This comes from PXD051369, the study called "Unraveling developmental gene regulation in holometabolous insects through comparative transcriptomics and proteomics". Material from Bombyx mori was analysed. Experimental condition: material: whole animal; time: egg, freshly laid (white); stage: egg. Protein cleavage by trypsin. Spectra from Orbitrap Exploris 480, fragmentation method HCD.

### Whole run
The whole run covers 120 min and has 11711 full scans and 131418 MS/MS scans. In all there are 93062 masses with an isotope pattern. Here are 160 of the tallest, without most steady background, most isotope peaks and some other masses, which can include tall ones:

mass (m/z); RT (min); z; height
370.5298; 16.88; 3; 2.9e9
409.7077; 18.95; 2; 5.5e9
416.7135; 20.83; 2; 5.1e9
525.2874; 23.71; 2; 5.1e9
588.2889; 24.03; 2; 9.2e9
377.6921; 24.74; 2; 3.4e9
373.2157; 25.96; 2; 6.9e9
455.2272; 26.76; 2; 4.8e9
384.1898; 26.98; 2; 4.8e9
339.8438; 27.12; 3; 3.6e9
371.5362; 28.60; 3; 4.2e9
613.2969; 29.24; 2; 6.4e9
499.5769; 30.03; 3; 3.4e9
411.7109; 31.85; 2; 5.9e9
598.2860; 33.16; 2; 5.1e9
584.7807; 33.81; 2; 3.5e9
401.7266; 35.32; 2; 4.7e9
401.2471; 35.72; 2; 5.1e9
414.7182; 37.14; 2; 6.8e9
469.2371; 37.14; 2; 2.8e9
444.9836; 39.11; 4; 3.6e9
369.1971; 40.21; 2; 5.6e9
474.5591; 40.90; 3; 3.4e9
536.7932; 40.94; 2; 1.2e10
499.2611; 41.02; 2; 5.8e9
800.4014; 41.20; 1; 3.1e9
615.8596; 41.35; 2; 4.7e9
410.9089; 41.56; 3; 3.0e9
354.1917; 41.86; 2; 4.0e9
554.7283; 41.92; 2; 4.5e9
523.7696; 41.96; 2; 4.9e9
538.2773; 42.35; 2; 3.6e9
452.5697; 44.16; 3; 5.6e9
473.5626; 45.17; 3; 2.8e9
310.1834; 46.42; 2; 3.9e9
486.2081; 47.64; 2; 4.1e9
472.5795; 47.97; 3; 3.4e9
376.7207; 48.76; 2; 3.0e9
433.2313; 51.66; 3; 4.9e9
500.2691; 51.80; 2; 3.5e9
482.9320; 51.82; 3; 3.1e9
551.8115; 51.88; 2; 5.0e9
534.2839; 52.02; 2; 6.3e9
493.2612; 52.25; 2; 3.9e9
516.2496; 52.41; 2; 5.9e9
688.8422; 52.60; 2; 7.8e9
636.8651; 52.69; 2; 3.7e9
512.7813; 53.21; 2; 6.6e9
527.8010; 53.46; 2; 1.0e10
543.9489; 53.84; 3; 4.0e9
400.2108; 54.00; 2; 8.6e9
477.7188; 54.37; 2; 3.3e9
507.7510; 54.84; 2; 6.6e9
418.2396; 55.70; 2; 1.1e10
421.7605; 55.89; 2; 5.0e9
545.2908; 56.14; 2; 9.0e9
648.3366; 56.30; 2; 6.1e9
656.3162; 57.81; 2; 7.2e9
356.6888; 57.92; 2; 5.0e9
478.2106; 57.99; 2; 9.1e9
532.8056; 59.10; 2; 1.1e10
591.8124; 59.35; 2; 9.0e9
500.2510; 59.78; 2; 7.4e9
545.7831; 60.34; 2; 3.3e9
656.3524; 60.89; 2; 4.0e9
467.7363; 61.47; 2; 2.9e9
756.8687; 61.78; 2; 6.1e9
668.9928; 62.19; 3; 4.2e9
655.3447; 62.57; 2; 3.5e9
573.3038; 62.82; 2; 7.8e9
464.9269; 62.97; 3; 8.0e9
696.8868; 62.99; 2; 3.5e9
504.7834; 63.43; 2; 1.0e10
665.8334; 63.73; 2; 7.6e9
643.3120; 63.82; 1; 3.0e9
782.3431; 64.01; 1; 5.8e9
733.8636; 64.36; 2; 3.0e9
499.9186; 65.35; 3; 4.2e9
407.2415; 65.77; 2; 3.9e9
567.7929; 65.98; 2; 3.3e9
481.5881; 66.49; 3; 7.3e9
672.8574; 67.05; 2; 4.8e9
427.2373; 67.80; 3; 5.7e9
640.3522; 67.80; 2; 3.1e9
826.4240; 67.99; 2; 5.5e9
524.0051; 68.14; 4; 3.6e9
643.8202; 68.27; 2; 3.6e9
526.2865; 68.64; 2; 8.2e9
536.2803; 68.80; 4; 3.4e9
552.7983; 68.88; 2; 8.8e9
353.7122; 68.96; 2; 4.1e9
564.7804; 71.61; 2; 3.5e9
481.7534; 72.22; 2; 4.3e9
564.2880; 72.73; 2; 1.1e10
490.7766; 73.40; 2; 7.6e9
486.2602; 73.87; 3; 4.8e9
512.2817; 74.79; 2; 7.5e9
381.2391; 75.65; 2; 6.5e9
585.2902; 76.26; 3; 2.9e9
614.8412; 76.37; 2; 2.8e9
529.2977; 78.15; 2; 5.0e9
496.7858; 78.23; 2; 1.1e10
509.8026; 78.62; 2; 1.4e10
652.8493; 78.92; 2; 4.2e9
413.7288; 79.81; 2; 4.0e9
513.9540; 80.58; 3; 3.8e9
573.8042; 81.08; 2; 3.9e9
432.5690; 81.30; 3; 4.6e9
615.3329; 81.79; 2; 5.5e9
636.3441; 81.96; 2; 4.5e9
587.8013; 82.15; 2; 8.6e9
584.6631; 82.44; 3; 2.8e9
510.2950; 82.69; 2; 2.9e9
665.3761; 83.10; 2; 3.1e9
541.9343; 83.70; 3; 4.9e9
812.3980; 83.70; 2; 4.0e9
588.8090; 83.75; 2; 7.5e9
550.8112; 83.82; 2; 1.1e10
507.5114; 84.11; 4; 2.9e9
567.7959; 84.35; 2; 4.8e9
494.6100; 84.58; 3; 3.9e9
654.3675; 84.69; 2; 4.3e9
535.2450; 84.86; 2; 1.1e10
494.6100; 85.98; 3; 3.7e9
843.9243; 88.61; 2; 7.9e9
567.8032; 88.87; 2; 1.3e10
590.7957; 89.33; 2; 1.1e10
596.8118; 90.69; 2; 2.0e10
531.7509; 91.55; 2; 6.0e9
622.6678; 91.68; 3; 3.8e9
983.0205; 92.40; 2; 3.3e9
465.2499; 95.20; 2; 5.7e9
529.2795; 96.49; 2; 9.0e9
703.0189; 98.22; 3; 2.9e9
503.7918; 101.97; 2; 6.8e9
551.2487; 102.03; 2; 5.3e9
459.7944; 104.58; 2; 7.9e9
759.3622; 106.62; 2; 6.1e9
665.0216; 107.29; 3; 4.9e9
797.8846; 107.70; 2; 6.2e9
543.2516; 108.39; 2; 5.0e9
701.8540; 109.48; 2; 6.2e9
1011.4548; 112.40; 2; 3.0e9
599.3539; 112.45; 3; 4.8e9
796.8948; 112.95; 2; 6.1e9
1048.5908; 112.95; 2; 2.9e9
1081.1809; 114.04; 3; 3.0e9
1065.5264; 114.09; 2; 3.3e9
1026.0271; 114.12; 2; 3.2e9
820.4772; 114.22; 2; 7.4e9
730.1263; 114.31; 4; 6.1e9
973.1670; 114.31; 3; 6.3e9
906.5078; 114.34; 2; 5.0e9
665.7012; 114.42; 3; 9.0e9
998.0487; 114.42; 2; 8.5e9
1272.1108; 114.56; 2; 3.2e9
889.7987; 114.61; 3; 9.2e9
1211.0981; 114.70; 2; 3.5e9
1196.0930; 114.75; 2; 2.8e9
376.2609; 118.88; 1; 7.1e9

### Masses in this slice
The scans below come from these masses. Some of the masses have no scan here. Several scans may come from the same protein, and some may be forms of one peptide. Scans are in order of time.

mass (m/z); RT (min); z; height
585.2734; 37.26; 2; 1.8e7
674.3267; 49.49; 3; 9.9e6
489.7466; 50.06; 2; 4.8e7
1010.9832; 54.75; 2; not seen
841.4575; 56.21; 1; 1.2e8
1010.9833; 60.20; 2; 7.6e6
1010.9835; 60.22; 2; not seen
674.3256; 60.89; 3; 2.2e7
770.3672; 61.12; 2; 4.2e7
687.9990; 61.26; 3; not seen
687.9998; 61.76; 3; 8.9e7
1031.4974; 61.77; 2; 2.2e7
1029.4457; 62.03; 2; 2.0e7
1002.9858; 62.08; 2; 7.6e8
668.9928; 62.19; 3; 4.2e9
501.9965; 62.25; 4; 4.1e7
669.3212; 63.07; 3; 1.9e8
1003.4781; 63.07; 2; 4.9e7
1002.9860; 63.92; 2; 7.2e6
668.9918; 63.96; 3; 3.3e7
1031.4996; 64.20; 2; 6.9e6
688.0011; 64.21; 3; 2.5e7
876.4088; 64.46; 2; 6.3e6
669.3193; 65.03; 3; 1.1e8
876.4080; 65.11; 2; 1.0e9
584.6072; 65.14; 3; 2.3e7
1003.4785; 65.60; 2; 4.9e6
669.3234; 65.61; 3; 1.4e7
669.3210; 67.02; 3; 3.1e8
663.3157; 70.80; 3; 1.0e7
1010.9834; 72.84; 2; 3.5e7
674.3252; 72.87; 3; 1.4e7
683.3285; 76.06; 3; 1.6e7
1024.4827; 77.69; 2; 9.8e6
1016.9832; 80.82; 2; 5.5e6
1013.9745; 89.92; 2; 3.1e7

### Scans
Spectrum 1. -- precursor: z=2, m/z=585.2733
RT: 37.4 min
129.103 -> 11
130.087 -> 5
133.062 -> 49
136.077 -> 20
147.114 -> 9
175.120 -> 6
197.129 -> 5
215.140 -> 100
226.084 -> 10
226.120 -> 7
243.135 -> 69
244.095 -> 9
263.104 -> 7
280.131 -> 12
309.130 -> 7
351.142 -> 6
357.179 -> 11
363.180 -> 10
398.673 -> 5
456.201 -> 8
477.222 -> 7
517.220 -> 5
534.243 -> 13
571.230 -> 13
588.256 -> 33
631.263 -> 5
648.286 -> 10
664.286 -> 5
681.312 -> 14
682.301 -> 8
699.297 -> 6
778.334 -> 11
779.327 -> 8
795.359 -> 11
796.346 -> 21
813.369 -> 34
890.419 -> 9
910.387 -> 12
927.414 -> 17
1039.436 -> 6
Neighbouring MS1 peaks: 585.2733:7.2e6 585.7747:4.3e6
Peak annotations: 133.062 y1 +N; 280.131 y2 +F; 588.256 y5 +HGN; 813.369 y7 +PQ; 927.414 y8 +N; 243.135 b2 +LE; 357.179 b3 +N; 890.419 b8; 263.104 y2-NH3; 571.230 y5-NH3; 796.346 y7-NH3; 398.673 y7-NH3++; 910.387 y8-NH3; 1039.436 y9-NH3; 215.140 a2; 226.084 internal EN-H2O; 226.120 internal PQ; 244.095 internal EN; 309.130 internal HGN; 363.180 internal PQH; 456.201 internal HGNF; 477.222 internal NPQH; 534.243 internal PQHGN; 681.312 internal PQHGNF
Top hit: LENPQHGNFN (almost certain)

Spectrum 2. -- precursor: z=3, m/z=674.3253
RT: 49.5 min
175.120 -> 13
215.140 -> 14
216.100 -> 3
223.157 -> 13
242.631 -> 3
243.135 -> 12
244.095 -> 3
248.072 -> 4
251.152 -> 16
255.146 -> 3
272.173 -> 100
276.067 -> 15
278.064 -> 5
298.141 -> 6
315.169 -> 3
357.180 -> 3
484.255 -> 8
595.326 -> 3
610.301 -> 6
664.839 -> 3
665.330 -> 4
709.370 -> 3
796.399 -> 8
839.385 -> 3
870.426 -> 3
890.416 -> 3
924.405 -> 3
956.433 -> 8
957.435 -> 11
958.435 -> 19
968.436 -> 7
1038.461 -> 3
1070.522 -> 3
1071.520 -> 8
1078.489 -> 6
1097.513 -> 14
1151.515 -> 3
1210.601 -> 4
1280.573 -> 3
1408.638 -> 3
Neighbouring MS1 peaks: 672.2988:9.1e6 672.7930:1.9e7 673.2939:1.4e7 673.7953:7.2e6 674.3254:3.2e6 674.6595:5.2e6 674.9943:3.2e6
Peak annotations: none made
Top hit: no reliable match

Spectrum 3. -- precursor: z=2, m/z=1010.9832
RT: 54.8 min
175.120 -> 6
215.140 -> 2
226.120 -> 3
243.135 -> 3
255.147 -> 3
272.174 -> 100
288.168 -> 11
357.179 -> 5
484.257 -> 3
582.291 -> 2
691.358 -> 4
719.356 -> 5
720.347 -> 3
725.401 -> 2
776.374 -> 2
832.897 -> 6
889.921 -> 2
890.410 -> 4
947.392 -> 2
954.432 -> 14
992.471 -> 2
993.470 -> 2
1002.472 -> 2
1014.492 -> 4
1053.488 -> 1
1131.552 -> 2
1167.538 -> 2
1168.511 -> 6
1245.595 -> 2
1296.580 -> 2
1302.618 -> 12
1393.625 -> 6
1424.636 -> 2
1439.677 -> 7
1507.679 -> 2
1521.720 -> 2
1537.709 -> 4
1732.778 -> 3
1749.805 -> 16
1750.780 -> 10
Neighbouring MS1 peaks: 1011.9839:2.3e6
Peak annotations: none made
Top hit: unidentified

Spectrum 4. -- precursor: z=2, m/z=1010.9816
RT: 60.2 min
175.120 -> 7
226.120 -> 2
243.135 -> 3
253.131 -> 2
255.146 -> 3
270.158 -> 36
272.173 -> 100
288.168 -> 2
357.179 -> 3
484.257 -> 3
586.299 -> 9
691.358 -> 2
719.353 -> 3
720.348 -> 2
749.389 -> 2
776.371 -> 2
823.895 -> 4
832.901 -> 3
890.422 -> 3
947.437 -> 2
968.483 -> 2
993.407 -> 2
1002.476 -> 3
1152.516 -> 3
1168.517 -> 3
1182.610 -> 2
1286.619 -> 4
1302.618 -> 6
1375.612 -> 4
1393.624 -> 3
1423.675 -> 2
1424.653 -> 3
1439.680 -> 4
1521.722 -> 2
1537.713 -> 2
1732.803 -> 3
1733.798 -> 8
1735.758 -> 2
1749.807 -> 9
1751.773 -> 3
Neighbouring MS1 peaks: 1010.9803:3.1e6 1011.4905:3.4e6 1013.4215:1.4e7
Peak annotations: none made
Top hit: unidentified

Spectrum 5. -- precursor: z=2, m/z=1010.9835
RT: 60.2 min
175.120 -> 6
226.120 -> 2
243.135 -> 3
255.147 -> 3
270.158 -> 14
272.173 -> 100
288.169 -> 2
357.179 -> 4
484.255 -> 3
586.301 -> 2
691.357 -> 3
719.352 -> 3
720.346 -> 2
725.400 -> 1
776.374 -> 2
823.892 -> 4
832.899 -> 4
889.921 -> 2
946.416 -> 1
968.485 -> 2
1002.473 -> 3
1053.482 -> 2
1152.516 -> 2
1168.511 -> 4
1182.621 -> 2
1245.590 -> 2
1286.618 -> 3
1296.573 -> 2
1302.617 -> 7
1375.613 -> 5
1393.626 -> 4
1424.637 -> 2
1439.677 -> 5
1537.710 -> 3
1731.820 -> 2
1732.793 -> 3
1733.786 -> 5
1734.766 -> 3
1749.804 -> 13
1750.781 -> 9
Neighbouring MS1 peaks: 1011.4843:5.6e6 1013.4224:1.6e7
Peak annotations: none made
Top hit: no peptide assigned

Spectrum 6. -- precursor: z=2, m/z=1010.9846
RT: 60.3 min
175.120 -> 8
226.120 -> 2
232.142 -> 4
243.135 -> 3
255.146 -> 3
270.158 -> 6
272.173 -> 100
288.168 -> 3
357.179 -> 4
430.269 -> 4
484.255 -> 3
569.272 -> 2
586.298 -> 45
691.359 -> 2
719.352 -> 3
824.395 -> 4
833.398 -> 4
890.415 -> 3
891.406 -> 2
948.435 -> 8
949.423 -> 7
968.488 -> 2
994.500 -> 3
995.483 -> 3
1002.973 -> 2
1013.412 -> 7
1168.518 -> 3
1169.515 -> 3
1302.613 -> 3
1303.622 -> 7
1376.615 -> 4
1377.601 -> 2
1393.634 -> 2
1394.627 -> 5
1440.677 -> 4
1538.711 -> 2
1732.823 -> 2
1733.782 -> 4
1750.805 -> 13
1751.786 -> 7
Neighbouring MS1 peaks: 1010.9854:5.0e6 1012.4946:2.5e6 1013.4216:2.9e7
Peak annotations: none made
Top hit: no confident match

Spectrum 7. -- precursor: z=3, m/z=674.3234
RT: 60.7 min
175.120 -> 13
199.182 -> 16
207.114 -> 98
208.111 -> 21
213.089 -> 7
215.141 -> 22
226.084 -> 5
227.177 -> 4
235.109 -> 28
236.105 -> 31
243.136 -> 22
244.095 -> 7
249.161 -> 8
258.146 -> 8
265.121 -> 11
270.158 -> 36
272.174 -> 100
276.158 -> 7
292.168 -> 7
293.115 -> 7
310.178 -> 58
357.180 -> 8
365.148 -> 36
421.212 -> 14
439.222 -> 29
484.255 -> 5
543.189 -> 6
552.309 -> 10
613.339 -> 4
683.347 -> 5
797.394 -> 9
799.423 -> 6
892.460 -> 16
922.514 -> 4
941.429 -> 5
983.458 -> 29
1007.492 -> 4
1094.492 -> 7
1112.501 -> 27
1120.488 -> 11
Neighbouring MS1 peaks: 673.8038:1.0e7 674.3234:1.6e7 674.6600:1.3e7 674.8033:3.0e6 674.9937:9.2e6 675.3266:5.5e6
Peak annotations: none made
Top hit: unassigned

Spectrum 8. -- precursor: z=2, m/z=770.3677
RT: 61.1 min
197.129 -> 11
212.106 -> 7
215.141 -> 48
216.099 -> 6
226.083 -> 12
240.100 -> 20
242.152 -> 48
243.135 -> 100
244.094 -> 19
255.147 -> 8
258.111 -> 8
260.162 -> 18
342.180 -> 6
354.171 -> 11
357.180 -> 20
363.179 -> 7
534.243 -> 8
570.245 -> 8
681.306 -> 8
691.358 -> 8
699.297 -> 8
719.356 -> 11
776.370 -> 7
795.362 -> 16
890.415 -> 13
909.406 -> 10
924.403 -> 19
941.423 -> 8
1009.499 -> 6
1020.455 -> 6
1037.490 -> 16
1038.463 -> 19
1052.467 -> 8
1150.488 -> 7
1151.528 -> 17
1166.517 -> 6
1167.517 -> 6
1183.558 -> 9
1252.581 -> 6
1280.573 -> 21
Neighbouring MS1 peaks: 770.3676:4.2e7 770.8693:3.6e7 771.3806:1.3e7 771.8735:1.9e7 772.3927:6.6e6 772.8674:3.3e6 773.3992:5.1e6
Relative to scan 1, the neutral mass is about 370.19 Da heavier. The peaks in common include that scan's b2, b3 and b8. Moved by the same mass: scan 1's y7 to 1183.558 (y10 here).
Peak annotations: 260.162 y2 +QL; 1183.558 y10; 243.135 b2 +LE; 357.180 b3 +N; 719.356 b6 +PQH; 776.370 b7 +G; 890.415 b8 +N; 1037.490 b9 +F; 1151.528 b10 +N; 1280.573 b11 +E; 242.152 y2-H2O; 941.423 y8-NH3; 1166.517 y10-NH3; 1020.455 b9-NH3; 215.141 a2; 691.358 a6; 1252.581 a11; 212.106 internal NP; 216.099 internal EN-CO; 226.083 internal EN-H2O; 240.100 internal EQ-H2O; 244.094 internal EN; 258.111 internal EQ; 363.179 internal PQH; 534.243 internal PQHGN; 1167.517 y10-NH3 isotope
Top hit: LENPQHGNFNEQL (almost certain)

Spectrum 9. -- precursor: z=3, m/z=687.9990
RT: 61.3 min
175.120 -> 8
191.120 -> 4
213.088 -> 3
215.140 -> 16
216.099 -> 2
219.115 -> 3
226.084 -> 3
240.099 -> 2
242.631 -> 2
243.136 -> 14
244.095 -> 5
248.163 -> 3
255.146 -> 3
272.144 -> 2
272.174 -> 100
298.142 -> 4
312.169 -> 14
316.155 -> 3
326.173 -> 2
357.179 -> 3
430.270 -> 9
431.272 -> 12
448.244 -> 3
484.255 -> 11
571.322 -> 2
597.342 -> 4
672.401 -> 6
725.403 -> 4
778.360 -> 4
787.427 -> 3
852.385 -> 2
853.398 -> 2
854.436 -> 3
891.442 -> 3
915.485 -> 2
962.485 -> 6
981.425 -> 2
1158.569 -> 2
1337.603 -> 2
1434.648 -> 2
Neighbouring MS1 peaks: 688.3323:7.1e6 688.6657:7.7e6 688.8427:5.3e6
Peak annotations: 175.120 y1 +R; 272.174 y2 +P; 484.255 y4 +PD; 242.631 y4++; 597.342 y5 +L; 725.403 y6 +Q; 854.436 y7 +E; 243.136 b2 +LE; 357.179 b3 +N; 1337.603 b11; 255.146 y2-NH3; 215.140 a2; 213.088 internal PD; 216.099 internal EN-CO; 226.084 internal EN-H2O; 244.095 internal EN; 326.173 internal LPD
Top hit: LENPQH(cam)GNFNEQLPDPR (more likely than not)

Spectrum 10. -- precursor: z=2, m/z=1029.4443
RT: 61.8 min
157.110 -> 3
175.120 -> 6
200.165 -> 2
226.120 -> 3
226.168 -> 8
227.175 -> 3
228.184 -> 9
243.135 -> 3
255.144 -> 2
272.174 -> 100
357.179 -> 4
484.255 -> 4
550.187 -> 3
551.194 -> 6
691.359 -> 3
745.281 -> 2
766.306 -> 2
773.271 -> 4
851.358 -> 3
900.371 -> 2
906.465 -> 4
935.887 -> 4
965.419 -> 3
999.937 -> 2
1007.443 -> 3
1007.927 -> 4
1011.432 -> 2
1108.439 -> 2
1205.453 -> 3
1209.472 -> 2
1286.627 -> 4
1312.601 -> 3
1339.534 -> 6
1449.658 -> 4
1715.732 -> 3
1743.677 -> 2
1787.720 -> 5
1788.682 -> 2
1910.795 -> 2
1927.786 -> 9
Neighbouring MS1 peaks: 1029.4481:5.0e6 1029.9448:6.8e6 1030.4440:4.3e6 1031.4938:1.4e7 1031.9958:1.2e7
Peak annotations: 175.120 y1 +R; 272.174 y2 +P; 484.255 y4 +PD; 1339.534 y11; 851.358 y14++ +PQH; 243.135 b2 +LE; 357.179 b3 +N; 157.110 y1-H2O; 255.144 y2-NH3; 226.120 internal PQ
Top hit: LENPQHGNFNEQLPDPR with an iron(III) ion in place of three protons (+52.911 Da) (unlocalised) (about even)

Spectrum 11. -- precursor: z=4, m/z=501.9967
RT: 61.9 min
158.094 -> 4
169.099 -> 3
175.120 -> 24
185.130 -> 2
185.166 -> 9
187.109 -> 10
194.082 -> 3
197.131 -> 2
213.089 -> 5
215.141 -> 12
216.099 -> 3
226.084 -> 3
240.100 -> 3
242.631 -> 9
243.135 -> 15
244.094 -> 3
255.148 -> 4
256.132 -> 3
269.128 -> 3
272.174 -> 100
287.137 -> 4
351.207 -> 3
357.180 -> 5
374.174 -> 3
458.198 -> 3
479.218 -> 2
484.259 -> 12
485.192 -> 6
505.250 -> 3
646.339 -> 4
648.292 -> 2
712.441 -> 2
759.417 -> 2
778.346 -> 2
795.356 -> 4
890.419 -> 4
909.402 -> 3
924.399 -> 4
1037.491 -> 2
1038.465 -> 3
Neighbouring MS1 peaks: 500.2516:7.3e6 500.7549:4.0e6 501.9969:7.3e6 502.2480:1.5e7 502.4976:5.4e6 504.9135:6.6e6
Relative to scan 8, this peptide measures about 465.24 Da heavier. The peaks in common include scan 8's b2, b3, b8 and b9.
Peak annotations: 175.120 y1 +R; 272.174 y2 +P; 484.259 y4 +PD; 242.631 y4++; 243.135 b2 +LE; 357.180 b3 +N; 890.419 b8; 1037.491 b9 +F; 158.094 y1-NH3; 255.148 y2-NH3; 215.141 a2; 213.089 internal PD; 216.099 internal EN-CO; 226.084 internal EN-H2O; 244.094 internal EN
Top hit: LENPQHGNFNEQLPDPR (highly likely)

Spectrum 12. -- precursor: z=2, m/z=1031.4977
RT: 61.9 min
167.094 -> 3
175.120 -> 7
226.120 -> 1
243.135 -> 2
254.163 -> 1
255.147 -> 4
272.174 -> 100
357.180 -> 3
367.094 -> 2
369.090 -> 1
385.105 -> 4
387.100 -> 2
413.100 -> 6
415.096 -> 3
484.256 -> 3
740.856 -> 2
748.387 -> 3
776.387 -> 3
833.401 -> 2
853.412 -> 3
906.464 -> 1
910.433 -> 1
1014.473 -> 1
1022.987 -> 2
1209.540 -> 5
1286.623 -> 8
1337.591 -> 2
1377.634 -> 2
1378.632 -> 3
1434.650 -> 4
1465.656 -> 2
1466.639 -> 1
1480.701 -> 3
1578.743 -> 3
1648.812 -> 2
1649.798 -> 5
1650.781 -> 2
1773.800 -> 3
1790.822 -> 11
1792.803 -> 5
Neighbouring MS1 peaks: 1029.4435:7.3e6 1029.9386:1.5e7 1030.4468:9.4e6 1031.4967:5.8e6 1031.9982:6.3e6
Against scan 11, the neutral mass is about 57.02 Da heavier. Recurring here: scan 11's b2, b3, y1, y2 and y4.
Peak annotations: 175.120 y1 +R; 272.174 y2 +P; 484.256 y4 +PD; 1286.623 y11; 1480.701 y12 +H(cam); 740.856 y12++; 853.412 y14++ +PQ; 910.433 y15++ +N; 243.135 b2 +LE; 357.180 b3 +N; 833.401 b7; 1337.591 b11; 1465.656 b12 +Q; 1578.743 b13 +L; 1790.822 b15 +PD; 254.163 y2-H2O; 255.147 y2-NH3; 1773.800 b15-NH3; 1022.987 parent-NH3++; 226.120 internal PQ
Top hit: LENPQH(cam)GNFNEQLPDPR (highly likely)

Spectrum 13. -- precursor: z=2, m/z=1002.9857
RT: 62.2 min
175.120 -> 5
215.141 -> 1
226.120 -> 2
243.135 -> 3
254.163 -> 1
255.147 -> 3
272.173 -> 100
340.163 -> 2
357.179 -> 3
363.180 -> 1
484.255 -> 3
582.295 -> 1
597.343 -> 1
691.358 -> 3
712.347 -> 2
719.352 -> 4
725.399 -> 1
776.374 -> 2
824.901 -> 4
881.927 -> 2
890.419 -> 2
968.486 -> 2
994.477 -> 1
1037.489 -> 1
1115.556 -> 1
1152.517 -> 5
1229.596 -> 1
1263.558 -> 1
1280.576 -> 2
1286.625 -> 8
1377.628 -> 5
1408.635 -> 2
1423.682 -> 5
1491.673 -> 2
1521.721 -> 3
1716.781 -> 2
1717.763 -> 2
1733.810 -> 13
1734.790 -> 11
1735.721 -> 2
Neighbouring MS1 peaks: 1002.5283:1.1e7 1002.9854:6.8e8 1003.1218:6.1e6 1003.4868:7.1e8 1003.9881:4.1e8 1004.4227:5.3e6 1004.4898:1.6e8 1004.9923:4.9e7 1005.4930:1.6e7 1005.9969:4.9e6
The same neutral mass as scan 11, in a different charge state and at about the same time. The peaks in common include scan 11's b2, b3, b8, b9, y1, y2 and y4.
Peak annotations: 175.120 y1 +R; 272.173 y2 +P; 484.255 y4 +PD; 597.343 y5 +L; 725.399 y6 +Q; 968.486 y8 +NE; 1115.556 y9 +F; 1229.596 y10 +N; 1286.625 y11 +G; 1423.682 y12 +H; 712.347 y12++; 824.901 y14++ +PQ; 881.927 y15++ +N; 243.135 b2 +LE; 357.179 b3 +N; 582.295 b5 +PQ; 719.352 b6 +H; 776.374 b7 +G; 890.419 b8 +N; 1037.489 b9 +F; 1280.576 b11 +NE; 1408.635 b12 +Q; 1521.721 b13 +L; 1733.810 b15 +PD; 254.163 y2-H2O; 255.147 y2-NH3; 1263.558 b11-NH3; 1716.781 b15-NH3; 215.141 a2; 691.358 a6; 994.477 parent-NH3++; 226.120 internal PQ; 340.163 internal NPQ; 363.180 internal PQH
Top hit: LENPQHGNFNEQLPDPR (almost certain)

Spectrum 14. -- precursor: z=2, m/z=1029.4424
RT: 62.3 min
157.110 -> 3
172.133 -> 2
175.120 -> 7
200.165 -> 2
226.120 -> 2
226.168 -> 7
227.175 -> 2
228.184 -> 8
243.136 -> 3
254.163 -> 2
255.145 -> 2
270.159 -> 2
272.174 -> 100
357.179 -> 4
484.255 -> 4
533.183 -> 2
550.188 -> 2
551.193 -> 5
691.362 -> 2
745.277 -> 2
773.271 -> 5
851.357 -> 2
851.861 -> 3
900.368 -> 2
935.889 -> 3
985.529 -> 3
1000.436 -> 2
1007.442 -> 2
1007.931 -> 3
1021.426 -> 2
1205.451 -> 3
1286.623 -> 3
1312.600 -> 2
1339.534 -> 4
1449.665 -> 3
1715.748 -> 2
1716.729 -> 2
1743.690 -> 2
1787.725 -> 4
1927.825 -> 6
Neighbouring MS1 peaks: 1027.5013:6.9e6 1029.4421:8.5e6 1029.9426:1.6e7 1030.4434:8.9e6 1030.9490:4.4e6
Peak annotations: 175.120 y1 +R; 272.174 y2 +P; 484.255 y4 +PD; 1339.534 y11; 851.357 y14++ +PQH; 243.136 b2 +LE; 357.179 b3 +N; 157.110 y1-H2O; 254.163 y2-H2O; 255.145 y2-NH3; 226.120 internal PQ; 851.861 y14++ isotope
Top hit: LENPQHGNFNEQLPDPR and an iron(III) ion in place of three protons (+52.911 Da), position not fixed by the fragments (about even)

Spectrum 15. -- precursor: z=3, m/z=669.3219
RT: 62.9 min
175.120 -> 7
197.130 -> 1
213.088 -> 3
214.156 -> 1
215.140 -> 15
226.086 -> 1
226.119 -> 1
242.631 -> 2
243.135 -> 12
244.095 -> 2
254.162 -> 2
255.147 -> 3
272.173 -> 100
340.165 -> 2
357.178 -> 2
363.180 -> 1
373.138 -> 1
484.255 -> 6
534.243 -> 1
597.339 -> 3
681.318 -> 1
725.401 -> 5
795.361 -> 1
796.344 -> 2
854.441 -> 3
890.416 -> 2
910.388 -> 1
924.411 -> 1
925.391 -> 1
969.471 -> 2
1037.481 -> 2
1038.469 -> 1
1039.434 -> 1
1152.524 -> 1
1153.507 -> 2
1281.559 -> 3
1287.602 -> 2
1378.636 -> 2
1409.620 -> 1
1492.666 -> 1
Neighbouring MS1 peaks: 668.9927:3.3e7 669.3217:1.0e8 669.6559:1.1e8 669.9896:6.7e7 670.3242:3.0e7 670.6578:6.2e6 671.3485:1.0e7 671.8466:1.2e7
Relative to scan 11, the neutral mass is about 0.99 Da heavier. The peaks in common include that scan's b2, b3, b8, b9, y1, y2, y4 and y4++.
Peak annotations: 175.120 y1 +R; 272.173 y2 +P; 484.255 y4 +PD; 242.631 y4++; 597.339 y5 +L; 725.401 y6 +Q; 854.441 y7 +E; 969.471 y8 +N(deam); 1287.602 y11 +GNF; 243.135 b2 +LE; 357.178 b3 +N; 890.416 b8; 1037.481 b9 +F; 1152.524 b10 +N(deam); 1281.559 b11 +E; 1409.620 b12 +Q; 254.162 y2-H2O; 255.147 y2-NH3; 215.140 a2; 213.088 internal PD; 226.086 internal EN-H2O; 226.119 internal PQ; 244.095 internal EN; 340.165 internal NPQ; 363.180 internal PQH; 373.138 internal N(deam)EQ; 534.243 internal PQHGN; 681.318 internal PQHGNF
Top hit: LENPQHGNFN(deam)EQLPDPR (almost certain)

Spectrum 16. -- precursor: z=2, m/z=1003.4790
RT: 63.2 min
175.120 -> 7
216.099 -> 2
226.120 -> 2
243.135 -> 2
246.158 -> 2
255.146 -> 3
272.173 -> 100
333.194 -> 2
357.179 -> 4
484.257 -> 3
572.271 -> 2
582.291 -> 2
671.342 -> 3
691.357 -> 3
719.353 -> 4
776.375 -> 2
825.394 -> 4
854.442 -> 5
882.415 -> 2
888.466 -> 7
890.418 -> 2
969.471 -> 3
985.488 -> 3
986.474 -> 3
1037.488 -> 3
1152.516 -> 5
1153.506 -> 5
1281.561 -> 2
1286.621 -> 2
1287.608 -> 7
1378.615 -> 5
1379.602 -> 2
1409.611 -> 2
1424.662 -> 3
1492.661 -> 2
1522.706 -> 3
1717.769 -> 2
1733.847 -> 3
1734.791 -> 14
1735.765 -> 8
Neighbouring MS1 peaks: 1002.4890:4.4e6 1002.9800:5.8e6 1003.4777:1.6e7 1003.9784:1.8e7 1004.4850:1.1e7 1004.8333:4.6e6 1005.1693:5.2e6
Same neutral mass as scan 15, at another charge and at about the same time. Shared peaks include that scan's b11, b12, y1, y2, y4, y7, y8 and y11.
Peak annotations: 175.120 y1 +R; 272.173 y2 +P; 484.257 y4 +PD; 854.442 y7 +EQL; 969.471 y8 +N(deam); 1287.608 y11 +GNF; 1424.662 y12 +H; 825.394 y14++ +PQ; 882.415 y15++ +N; 243.135 b2 +LE; 357.179 b3 +N; 582.291 b5 +PQ; 719.353 b6 +H; 776.375 b7 +G; 890.418 b8 +N; 1037.488 b9 +F; 1152.516 b10 +N(deam); 1281.561 b11 +E; 1409.611 b12 +Q; 1522.706 b13 +L; 1734.791 b15 +PD; 255.146 y2-NH3; 1717.769 b15-NH3; 691.357 a6; 226.120 internal PQ
Top hit: LENPQHGNFN(deam)EQLPDPR (almost certain)

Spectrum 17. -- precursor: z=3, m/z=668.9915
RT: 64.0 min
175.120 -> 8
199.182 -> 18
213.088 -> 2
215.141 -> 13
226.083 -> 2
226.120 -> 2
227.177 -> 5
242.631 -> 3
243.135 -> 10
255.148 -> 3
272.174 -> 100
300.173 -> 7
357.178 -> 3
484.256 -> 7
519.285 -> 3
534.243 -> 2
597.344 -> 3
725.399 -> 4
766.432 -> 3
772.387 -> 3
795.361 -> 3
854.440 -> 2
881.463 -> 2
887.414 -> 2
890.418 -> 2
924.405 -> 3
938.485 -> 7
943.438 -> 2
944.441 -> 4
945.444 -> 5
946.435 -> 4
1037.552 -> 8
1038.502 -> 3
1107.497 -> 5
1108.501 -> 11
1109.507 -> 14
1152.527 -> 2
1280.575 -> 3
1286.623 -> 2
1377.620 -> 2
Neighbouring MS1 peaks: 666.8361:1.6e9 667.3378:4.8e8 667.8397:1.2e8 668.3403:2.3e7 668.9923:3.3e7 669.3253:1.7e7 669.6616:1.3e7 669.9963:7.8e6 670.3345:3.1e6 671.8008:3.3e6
The same neutral mass as scan 13, at another charge, but 2 min later. The peaks in common include that scan's b8, b11, y1, y2, y4, y5, y6 and y11.
Peak annotations: 175.120 y1 +R; 272.174 y2 +P; 484.256 y4 +PD; 242.631 y4++; 597.344 y5 +L; 725.399 y6 +Q; 854.440 y7 +E; 1286.623 y11; 946.435 y16++; 243.135 b2 +LE; 357.178 b3 +N; 890.418 b8; 1280.575 b11 +FNE; 255.148 y2-NH3; 215.141 a2; 213.088 internal PD; 226.120 internal PQ; 534.243 internal PQHGN
Top hit: LENPQHGNFNEQLPDPR (almost certain)

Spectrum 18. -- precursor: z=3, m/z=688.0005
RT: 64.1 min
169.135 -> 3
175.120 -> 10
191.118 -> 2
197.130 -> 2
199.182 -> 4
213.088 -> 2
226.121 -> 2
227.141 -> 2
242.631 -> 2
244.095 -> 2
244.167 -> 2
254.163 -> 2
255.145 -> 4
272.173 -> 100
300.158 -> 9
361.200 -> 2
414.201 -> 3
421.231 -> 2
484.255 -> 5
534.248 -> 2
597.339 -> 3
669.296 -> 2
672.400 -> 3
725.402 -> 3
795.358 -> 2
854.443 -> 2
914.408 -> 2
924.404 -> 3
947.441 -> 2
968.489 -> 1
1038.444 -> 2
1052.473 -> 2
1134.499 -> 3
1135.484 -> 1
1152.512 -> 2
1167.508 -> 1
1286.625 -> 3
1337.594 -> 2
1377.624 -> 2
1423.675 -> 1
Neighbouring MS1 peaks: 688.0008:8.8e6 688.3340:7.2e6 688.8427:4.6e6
The same neutral mass as scan 12, at another charge, but 2 min later. A modification may sit on another residue here, which would move the fragments between the two sites. Shared peaks include that scan's b11, y1, y2, y4 and y11.
Peak annotations: 175.120 y1 +R; 272.173 y2 +P; 484.255 y4 +PD; 242.631 y4++; 597.339 y5 +L; 725.402 y6 +Q; 854.443 y7 +E; 968.489 y8 +N; 1286.625 y11 +GNF; 1423.675 y12 +H; 300.158 b2 +(cam)-LE; 414.201 b3 +N; 947.441 b8; 1337.594 b11 +FNE; 669.296 b11++; 254.163 y2-H2O; 255.145 y2-NH3; 213.088 internal PD; 226.121 internal PQ; 244.095 internal EN; 534.248 internal PQHGN
Top hit: (cam)-LENPQHGNFNEQLPDPR (more likely than not)

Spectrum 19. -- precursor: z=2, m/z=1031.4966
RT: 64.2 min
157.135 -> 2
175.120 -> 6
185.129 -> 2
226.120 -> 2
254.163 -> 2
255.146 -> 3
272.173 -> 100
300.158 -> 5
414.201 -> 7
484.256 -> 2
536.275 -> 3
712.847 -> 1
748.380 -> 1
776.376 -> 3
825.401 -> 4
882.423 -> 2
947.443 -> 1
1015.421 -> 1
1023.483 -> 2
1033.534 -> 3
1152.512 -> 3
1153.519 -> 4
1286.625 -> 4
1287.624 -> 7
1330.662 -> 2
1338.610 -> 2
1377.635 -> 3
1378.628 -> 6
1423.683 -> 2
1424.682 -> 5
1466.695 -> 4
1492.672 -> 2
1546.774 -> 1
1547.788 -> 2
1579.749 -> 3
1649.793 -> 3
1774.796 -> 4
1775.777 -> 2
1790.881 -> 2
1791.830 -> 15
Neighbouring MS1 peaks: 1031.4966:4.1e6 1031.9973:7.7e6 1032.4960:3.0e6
Same precursor as scan 12, but 2 min later. A modification may sit on another residue here, which would move the fragments between the two sites. Shared peaks include scan 12's y1, y2, y4 and y11.
Peak annotations: 175.120 y1 +R; 272.173 y2 +P; 484.256 y4 +PD; 1286.625 y11; 1423.683 y12 +H; 300.158 b2 +(cam)-LE; 414.201 b3 +N; 776.376 b6 +PQH; 947.443 b8 +GN; 254.163 y2-H2O; 255.146 y2-NH3; 748.380 a6; 226.120 internal PQ
Top hit: (cam)-LENPQHGNFNEQLPDPR (more likely than not)

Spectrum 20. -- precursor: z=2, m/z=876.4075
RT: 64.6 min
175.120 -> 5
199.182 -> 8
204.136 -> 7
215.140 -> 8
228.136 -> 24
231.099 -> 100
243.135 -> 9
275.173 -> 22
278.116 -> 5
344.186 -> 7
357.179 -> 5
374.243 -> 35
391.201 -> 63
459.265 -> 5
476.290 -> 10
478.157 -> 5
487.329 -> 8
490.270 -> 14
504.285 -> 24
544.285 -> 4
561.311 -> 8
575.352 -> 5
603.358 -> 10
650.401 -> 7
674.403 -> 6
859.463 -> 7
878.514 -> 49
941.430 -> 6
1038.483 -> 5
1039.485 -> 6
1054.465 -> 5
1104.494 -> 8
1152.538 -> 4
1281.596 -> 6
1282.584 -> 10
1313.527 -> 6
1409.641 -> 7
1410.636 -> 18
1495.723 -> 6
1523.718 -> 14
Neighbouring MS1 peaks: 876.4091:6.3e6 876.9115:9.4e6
Peak annotations: none made
Top hit: not identified

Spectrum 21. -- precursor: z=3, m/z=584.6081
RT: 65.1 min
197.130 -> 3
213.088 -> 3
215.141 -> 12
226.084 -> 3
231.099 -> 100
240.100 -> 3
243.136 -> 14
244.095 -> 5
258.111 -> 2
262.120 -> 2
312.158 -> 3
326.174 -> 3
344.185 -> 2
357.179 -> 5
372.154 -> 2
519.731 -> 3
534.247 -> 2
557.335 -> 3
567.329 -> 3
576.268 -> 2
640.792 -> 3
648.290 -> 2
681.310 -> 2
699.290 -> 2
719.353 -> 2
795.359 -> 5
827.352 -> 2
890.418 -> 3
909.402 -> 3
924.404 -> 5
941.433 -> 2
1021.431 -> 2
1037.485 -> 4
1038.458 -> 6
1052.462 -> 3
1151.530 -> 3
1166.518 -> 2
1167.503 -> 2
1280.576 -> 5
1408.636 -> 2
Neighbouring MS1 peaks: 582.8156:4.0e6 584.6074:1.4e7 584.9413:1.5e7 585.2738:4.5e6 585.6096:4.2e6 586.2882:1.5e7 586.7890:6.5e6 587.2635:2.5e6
Compared with scan 8, the neutral mass is about 212.08 Da heavier. The peaks in common include scan 8's b2, b3, b6, b8, b9, b10 and b11.
Peak annotations: 231.099 y2 +PD; 344.185 y3 +L; 243.136 b2 +LE; 357.179 b3 +N; 719.353 b6 +PQH; 890.418 b8 +GN; 1037.485 b9 +F; 1151.530 b10 +N; 576.268 b10++; 1280.576 b11 +E; 640.792 b11++; 1408.636 b12 +Q; 213.088 y2-H2O; 326.174 y3-H2O; 215.141 a2; 226.084 internal EN-H2O; 240.100 internal EQ-H2O; 244.095 internal EN; 258.111 internal EQ; 262.120 internal NF; 372.154 internal NEQ; 534.247 internal PQHGN
Top hit: LENPQHGNFNEQLPD (almost certain)

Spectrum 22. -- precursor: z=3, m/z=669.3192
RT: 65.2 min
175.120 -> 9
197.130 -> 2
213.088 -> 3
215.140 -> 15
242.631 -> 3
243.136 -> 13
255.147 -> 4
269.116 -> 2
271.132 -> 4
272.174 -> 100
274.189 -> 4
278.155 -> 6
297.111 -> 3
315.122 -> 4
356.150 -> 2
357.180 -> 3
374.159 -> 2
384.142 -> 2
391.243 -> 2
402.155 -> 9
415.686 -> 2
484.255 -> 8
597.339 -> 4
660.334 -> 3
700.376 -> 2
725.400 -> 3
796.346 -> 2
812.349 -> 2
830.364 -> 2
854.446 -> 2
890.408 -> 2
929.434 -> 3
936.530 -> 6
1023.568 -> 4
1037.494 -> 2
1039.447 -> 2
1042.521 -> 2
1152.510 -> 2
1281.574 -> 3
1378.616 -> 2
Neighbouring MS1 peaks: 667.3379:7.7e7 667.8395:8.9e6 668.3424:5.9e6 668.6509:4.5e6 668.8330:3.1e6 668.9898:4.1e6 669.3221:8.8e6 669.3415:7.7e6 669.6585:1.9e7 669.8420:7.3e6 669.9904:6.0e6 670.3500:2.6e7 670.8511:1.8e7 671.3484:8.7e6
Same neutral mass as scan 16, at another charge, but 2 min later. Shared peaks include that scan's b2, b3, b9, b10, y1, y2, y4 and y7.
Peak annotations: 175.120 y1 +R; 272.174 y2 +P; 484.255 y4 +PD; 242.631 y4++; 597.339 y5 +L; 725.400 y6 +Q; 854.446 y7 +E; 243.136 b2 +LE; 357.180 b3 +N; 1037.494 b9; 1152.510 b10 +N(deam); 255.147 y2-NH3; 215.140 a2; 213.088 internal PD
Top hit: LENPQHGNFN(deam)EQLPDPR (highly likely)

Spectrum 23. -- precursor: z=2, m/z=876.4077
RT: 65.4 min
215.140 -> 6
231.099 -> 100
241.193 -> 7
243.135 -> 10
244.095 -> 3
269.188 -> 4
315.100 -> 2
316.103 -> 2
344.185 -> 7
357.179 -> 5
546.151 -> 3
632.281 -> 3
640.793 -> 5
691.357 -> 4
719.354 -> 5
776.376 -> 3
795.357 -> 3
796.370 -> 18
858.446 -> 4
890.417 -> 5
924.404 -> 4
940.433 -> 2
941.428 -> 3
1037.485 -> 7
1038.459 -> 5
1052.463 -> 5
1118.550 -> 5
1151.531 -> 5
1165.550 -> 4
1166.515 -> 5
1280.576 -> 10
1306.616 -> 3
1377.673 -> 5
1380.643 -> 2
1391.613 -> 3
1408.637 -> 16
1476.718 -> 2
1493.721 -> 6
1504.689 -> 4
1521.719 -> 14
Same neutral mass as scan 21, at another charge and at about the same time. Recurring here: that scan's b8, b9, b10, b11, b11++, b12, y2 and y3.
Peak annotations: 231.099 y2 +PD; 344.185 y3 +L; 243.135 b2 +LE; 357.179 b3 +N; 719.354 b6 +PQH; 776.376 b7 +G; 890.417 b8 +N; 1037.485 b9 +F; 1151.531 b10 +N; 1280.576 b11 +E; 640.793 b11++; 1408.637 b12 +Q; 1521.719 b13 +L; 632.281 b11-NH3++; 1391.613 b12-NH3; 1504.689 b13-NH3; 215.140 a2; 691.357 a6; 1380.643 a12; 1493.721 a13; 244.095 internal EN
Top hit: LENPQHGNFNEQLPD (almost certain)

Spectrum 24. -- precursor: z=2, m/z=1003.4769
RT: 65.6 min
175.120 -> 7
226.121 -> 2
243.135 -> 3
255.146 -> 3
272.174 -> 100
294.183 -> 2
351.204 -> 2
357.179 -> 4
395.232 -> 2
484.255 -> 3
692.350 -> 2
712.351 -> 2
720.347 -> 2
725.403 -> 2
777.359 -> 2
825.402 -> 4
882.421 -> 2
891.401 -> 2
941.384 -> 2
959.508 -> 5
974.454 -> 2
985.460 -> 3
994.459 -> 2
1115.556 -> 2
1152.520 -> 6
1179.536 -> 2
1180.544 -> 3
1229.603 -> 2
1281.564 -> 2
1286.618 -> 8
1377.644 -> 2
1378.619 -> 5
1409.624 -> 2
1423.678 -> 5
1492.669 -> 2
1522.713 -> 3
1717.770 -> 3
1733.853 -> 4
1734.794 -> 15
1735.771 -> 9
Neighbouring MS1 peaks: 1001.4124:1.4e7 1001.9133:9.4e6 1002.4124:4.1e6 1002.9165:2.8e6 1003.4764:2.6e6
Same neutral mass as scan 22, in a different charge state and at about the same time. A modification may sit on another residue here, which would move the fragments between the two sites. Shared peaks include scan 22's b2, b3, b10, y1, y2, y4 and y6.
Peak annotations: 175.120 y1 +R; 272.174 y2 +P; 484.255 y4 +PD; 725.403 y6 +QL; 1115.556 y9 +FNE; 1229.603 y10 +N; 1286.618 y11 +G; 1423.678 y12 +H; 712.351 y12++; 825.402 y14++ +PQ(deam); 882.421 y15++ +N; 243.135 b2 +LE; 357.179 b3 +N; 720.347 b6 +PQ(deam)H; 777.359 b7 +G; 891.401 b8 +N; 1152.520 b10 +FN; 1281.564 b11 +E; 1409.624 b12 +Q; 1522.713 b13 +L; 1734.794 b15 +PD; 255.146 y2-NH3; 1717.770 b15-NH3
Top hit: LENPQ(deam)HGNFNEQLPDPR (highly likely)

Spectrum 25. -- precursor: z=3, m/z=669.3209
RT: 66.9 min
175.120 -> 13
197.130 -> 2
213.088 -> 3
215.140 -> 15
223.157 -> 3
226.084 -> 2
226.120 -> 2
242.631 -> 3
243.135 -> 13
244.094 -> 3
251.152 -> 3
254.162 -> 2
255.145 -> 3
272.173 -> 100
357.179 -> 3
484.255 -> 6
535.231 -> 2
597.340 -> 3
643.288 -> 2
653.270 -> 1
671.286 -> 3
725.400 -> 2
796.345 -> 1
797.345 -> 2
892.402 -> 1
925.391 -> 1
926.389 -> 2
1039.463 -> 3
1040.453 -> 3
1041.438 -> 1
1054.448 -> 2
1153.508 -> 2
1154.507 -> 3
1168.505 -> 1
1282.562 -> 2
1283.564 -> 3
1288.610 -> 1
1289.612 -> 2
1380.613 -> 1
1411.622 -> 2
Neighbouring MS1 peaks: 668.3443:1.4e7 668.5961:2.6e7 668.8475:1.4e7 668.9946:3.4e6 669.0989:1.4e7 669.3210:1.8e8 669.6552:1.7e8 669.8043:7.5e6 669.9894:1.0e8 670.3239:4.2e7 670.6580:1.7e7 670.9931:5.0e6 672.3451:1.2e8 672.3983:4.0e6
Peak annotations: 175.120 y1 +R; 272.173 y2 +P; 484.255 y4 +PD; 242.631 y4++; 597.340 y5 +L; 725.400 y6 +Q; 243.135 b2 +LE; 357.179 b3 +N; 254.162 y2-H2O; 255.145 y2-NH3; 215.140 a2; 213.088 internal PD; 226.084 internal EN-H2O; 226.120 internal PQ; 244.094 internal EN; 535.231 internal PQHGN(deam)
Top hit: LENPQHGN(deam)FNEQLPDPR (about even); or LENPQHGNFN(deam)EQLPDPR (less likely); or LENPQ(deam)HGNFNEQLPDPR (less likely)
Same sequence; the site is what is uncertain.

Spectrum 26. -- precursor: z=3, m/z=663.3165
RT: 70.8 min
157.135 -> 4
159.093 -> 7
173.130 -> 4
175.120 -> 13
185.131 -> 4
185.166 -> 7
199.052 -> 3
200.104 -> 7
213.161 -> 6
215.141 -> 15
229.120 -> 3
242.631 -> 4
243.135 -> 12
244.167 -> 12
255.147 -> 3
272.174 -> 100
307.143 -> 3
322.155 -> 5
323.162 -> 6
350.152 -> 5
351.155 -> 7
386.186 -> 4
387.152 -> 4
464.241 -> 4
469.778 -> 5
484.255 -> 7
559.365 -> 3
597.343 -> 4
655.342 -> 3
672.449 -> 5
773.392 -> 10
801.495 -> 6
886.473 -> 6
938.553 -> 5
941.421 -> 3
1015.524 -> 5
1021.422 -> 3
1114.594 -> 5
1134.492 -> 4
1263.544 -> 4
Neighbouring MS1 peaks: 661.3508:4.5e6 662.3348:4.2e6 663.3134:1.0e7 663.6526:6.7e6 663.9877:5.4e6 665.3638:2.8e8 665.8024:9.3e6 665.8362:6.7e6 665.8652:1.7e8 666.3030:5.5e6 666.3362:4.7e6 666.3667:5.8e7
Peak annotations: 175.120 y1 +R; 272.174 y2 +P; 484.255 y4 +PD; 242.631 y4++; 597.343 y5 +L; 243.135 b2 +LE; 1263.544 b11; 255.147 y2-NH3; 215.141 a2
Top hit: LEN(-nh3)PQHGNFNEQLPDPR (less likely); or LENPQHGN(-nh3)FNEQLPDPR (less likely); or LENPQHGNFN(-nh3)EQLPDPR (less likely); or LENPQ(-nh3)HGNFNEQLPDPR (less likely)
Same sequence; the site is what is uncertain.

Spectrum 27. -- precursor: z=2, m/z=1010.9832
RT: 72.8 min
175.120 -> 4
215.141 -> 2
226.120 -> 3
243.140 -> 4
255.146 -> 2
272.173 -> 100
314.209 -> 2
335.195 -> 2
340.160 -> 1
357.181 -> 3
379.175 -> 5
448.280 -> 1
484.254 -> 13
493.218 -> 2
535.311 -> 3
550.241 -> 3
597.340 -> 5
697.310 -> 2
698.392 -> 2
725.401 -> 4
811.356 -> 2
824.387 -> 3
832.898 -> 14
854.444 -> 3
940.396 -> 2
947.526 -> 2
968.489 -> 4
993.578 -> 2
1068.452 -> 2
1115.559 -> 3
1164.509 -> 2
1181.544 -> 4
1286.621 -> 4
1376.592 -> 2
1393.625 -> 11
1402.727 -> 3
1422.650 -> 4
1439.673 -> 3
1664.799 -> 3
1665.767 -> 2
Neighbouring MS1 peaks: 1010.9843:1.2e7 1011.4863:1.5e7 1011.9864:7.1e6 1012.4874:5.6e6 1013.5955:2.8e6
Against scan 11, the neutral mass is about 15.99 Da heavier. Shared peaks include scan 11's b3, y1, y2 and y4.
Peak annotations: 175.120 y1 +R; 272.173 y2 +P; 484.254 y4 +PD; 597.340 y5 +L; 725.401 y6 +Q; 854.444 y7 +E; 968.489 y8 +N; 1115.559 y9 +F; 1286.621 y11 +GN; 1439.673 y12 +H(ox); 1664.799 y14 +PQ; 832.898 y14++; 357.181 b3 +LEN; 255.146 y2-NH3; 1422.650 y12-NH3; 824.387 y14-NH3++; 215.141 a2; 226.120 internal PQ; 379.175 internal PQH(ox); 493.218 internal NPQH(ox); 550.241 internal PQH(ox)GN; 697.310 internal PQH(ox)GNF
Top hit: LENPQH(ox)GNFNEQLPDPR (highly likely)

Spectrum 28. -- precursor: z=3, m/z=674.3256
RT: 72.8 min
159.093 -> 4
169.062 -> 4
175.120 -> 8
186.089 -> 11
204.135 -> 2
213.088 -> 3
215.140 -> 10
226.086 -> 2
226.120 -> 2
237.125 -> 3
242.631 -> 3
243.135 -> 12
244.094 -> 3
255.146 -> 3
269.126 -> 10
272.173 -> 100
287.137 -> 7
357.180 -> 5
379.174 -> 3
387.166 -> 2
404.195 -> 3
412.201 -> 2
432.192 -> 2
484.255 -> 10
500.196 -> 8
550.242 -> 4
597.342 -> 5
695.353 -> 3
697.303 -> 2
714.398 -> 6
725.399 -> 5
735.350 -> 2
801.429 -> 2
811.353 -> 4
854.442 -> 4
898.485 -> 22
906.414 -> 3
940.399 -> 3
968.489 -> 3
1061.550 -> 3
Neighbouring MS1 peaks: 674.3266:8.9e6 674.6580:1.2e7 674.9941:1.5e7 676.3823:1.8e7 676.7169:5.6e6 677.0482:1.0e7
Peak annotations: 175.120 y1 +R; 272.173 y2 +P; 484.255 y4 +PD; 242.631 y4++; 597.342 y5 +L; 725.399 y6 +Q; 854.442 y7 +E; 968.489 y8 +N; 243.135 b2 +LE; 357.180 b3 +N; 735.350 b6 +PQH(ox); 906.414 b8 +GN; 255.146 y2-NH3; 215.140 a2; 213.088 internal PD; 226.086 internal EN-H2O; 226.120 internal PQ; 244.094 internal EN; 379.174 internal PQH(ox); 550.242 internal PQH(ox)GN
Top hit: LENPQH(ox)GNFNEQLPDPR (about even); or LENP(ox)QHGNFNEQLPDPR (less likely)
Same sequence; the site is what is uncertain.

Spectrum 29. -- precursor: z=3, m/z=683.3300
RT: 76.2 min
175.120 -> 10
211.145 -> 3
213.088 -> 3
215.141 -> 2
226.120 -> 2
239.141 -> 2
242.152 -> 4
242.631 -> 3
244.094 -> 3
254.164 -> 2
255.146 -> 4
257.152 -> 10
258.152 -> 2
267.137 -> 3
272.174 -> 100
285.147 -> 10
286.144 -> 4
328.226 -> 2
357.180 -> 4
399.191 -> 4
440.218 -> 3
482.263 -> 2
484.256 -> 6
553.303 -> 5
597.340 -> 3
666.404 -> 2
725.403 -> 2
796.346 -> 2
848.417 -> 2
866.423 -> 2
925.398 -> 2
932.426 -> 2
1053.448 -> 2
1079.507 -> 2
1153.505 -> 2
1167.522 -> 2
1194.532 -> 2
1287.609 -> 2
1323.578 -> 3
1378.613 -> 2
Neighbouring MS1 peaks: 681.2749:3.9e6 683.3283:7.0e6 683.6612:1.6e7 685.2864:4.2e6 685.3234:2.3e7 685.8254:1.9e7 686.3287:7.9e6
Peak annotations: 175.120 y1 +R; 272.174 y2 +P; 484.256 y4 +PD; 242.631 y4++; 597.340 y5 +L; 725.403 y6 +Q; 286.144 b2 +(carb)-LE; 1194.532 b10; 1323.578 b11 +E; 254.164 y2-H2O; 255.146 y2-NH3; 258.152 a2; 211.145 internal LP; 213.088 internal PD; 226.120 internal PQ; 242.152 internal QL; 244.094 internal EN
Top hit: (carb)-LENPQHGNFNEQLPDPR (less likely)

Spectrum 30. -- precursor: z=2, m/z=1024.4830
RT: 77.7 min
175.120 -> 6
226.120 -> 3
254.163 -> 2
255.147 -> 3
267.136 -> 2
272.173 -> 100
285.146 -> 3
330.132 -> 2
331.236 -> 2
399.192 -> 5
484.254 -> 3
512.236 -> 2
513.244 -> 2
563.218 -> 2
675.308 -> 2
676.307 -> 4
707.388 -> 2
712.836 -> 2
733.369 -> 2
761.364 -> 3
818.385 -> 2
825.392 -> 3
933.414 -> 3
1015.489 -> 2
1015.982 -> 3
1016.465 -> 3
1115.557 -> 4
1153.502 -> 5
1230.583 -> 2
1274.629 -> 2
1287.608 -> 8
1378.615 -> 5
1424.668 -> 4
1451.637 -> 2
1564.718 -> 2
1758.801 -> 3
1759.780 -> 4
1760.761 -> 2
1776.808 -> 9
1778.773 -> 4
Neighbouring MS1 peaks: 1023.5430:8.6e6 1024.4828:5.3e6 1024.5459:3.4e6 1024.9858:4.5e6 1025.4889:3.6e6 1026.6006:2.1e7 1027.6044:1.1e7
Peak annotations: 175.120 y1 +R; 272.173 y2 +P; 484.254 y4 +PD; 1115.557 y9; 933.414 b8; 1451.637 b12; 1564.718 b13 +L; 1776.808 b15 +PD; 254.163 y2-H2O; 255.147 y2-NH3; 707.388 y6-H2O; 1758.801 b15-H2O; 1759.780 b15-NH3; 1015.489 parent-H2O++; 1015.982 parent-NH3++; 226.120 internal PQ
Top hit: (carb)-LENPQHGNFNEQLPDPR (about even)

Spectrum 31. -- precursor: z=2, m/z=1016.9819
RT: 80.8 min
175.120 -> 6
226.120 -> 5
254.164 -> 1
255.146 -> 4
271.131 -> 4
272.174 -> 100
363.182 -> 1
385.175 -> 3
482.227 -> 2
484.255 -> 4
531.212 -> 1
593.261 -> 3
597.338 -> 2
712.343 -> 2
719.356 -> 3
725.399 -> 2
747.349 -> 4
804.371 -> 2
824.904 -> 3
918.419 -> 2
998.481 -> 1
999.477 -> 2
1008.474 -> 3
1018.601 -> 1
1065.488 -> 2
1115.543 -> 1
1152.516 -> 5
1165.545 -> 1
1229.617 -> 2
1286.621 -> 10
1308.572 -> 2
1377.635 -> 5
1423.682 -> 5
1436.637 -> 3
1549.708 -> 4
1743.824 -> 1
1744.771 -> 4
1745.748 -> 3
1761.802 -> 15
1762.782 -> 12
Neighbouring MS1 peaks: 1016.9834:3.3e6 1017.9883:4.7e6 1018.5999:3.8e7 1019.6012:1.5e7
Compared with scan 11, the neutral mass is about 27.99 Da heavier. The peaks in common include that scan's y1, y2 and y4. Shifted by that mass: scan 11's b2 to 271.131, b3 to 385.175, b8 to 918.419, b9 to 1065.488.
Peak annotations: 175.120 y1 +R; 272.174 y2 +P; 484.255 y4 +PD; 597.338 y5 +L; 725.399 y6 +Q; 1115.543 y9 +FNE; 1286.621 y11 +GN; 1423.682 y12 +H; 712.343 y12++; 824.904 y14++ +PQ; 271.131 b2 +(fo)-LE; 385.175 b3 +N; 482.227 b4 +P; 747.349 b6 +QH; 804.371 b7 +G; 918.419 b8 +N; 1065.488 b9 +F; 1308.572 b11 +NE; 1436.637 b12 +Q; 1549.708 b13 +L; 1761.802 b15 +PD; 254.164 y2-H2O; 255.146 y2-NH3; 593.261 b5-NH3; 1744.771 b15-NH3; 719.356 a6; 1008.474 parent-NH3++; 226.120 internal PQ; 363.182 internal PQH
Top hit: (fo)-LENPQHGNFNEQLPDPR (highly likely)

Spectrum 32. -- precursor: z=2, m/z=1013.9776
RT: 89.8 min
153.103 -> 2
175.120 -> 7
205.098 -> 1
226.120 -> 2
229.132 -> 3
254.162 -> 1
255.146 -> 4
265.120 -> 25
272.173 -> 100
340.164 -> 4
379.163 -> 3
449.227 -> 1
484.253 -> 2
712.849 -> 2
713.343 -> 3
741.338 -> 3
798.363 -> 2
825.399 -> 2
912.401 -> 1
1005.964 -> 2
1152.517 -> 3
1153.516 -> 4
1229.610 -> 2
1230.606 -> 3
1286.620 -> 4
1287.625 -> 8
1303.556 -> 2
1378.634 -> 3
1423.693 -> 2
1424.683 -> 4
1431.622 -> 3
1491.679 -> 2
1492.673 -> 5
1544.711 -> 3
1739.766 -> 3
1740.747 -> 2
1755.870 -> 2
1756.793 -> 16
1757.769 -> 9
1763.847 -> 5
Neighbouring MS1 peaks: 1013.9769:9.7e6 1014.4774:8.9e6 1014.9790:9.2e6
Against scan 11, this peptide measures about 21.98 Da heavier. Shared peaks include that scan's y1, y2 and y4. Shifted by that mass: scan 11's b2 to 265.120, b3 to 379.163, b8 to 912.401.
Peak annotations: 175.120 y1 +R; 272.173 y2 +P; 484.253 y4 +PD; 1229.610 y10; 1286.620 y11 +G; 1423.693 y12 +H; 265.120 b2 +LE(na); 379.163 b3 +N; 741.338 b6 +PQH; 798.363 b7 +G; 912.401 b8 +N; 254.162 y2-H2O; 255.146 y2-NH3; 713.343 a6; 226.120 internal PQ; 340.164 internal NPQ
Top hit: LENPQHGNFNEQLPDPR with a sodium ion in place of a proton (+21.982 Da) (unlocalised) (highly likely)

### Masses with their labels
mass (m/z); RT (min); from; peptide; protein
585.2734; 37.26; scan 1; LENPQHGNFN; VG
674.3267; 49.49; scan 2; no label; -
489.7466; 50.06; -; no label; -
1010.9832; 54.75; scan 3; no label; -
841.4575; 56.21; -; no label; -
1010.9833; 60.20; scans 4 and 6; no label; -
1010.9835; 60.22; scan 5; no label; -
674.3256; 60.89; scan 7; no label; -
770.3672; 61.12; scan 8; LENPQHGNFNEQL; VG
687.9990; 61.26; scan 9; LENPQH(cam)GNFNEQLPDPR (uncertain); VG, if the peptide is right
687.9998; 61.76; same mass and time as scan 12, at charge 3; LENPQH(cam)GNFNEQLPDPR; VG
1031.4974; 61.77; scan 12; LENPQH(cam)GNFNEQLPDPR; VG
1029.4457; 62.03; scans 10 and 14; LENPQHGNFNEQLPDPR with an iron(III) ion in place of three protons (+52.911 Da); the site is not settled (only a guess); VG, if the peptide is right
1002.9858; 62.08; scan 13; LENPQHGNFNEQLPDPR; VG
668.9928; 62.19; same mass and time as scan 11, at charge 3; LENPQHGNFNEQLPDPR; VG
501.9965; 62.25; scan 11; LENPQHGNFNEQLPDPR; VG
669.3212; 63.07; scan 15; LENPQHGNFN(deam)EQLPDPR; VG
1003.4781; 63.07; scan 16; LENPQHGNFN(deam)EQLPDPR; VG
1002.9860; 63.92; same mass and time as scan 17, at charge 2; LENPQHGNFNEQLPDPR; VG
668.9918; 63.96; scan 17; LENPQHGNFNEQLPDPR; VG
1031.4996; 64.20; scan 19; (cam)-LENPQHGNFNEQLPDPR (uncertain); VG, if the peptide is right
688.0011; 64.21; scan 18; (cam)-LENPQHGNFNEQLPDPR (uncertain); VG, if the peptide is right
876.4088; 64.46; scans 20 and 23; LENPQHGNFNEQLPD; VG
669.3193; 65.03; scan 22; LENPQHGNFN(deam)EQLPDPR; VG
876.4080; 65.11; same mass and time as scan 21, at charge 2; LENPQHGNFNEQLPD; VG
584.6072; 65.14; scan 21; LENPQHGNFNEQLPD; VG
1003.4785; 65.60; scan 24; LENPQ(deam)HGNFNEQLPDPR; VG
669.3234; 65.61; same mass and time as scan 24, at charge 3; LENPQ(deam)HGNFNEQLPDPR; VG
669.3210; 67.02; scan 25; LENPQHGN(deam)FNEQLPDPR (only a guess); VG, if the peptide is right
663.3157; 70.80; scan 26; LEN(-nh3)PQHGNFNEQLPDPR (only a guess); VG, if the peptide is right
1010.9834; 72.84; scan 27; LENPQH(ox)GNFNEQLPDPR; VG
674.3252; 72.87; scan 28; LENPQH(ox)GNFNEQLPDPR (only a guess); VG, if the peptide is right
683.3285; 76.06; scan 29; (carb)-LENPQHGNFNEQLPDPR (only a guess); VG, if the peptide is right
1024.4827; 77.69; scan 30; (carb)-LENPQHGNFNEQLPDPR (only a guess); VG, if the peptide is right
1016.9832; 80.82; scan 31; (fo)-LENPQHGNFNEQLPDPR; VG
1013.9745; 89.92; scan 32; LENPQHGNFNEQLPDPR and a sodium ion in place of a proton (+21.982 Da), position not fixed by the fragments; VG

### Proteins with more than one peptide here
- Scans 1, 8, 11, 12, 13, 15, 16, 17, 21, 22, 23, 24, 27, 31 and 32: 4 peptides of Vitellogenin (VG, Q27309). These scans cover residues 80-96 of its 1782 residues. Scans 9, 10, 14, 18, 19, 25, 26, 28, 29 and 30 may belong here too.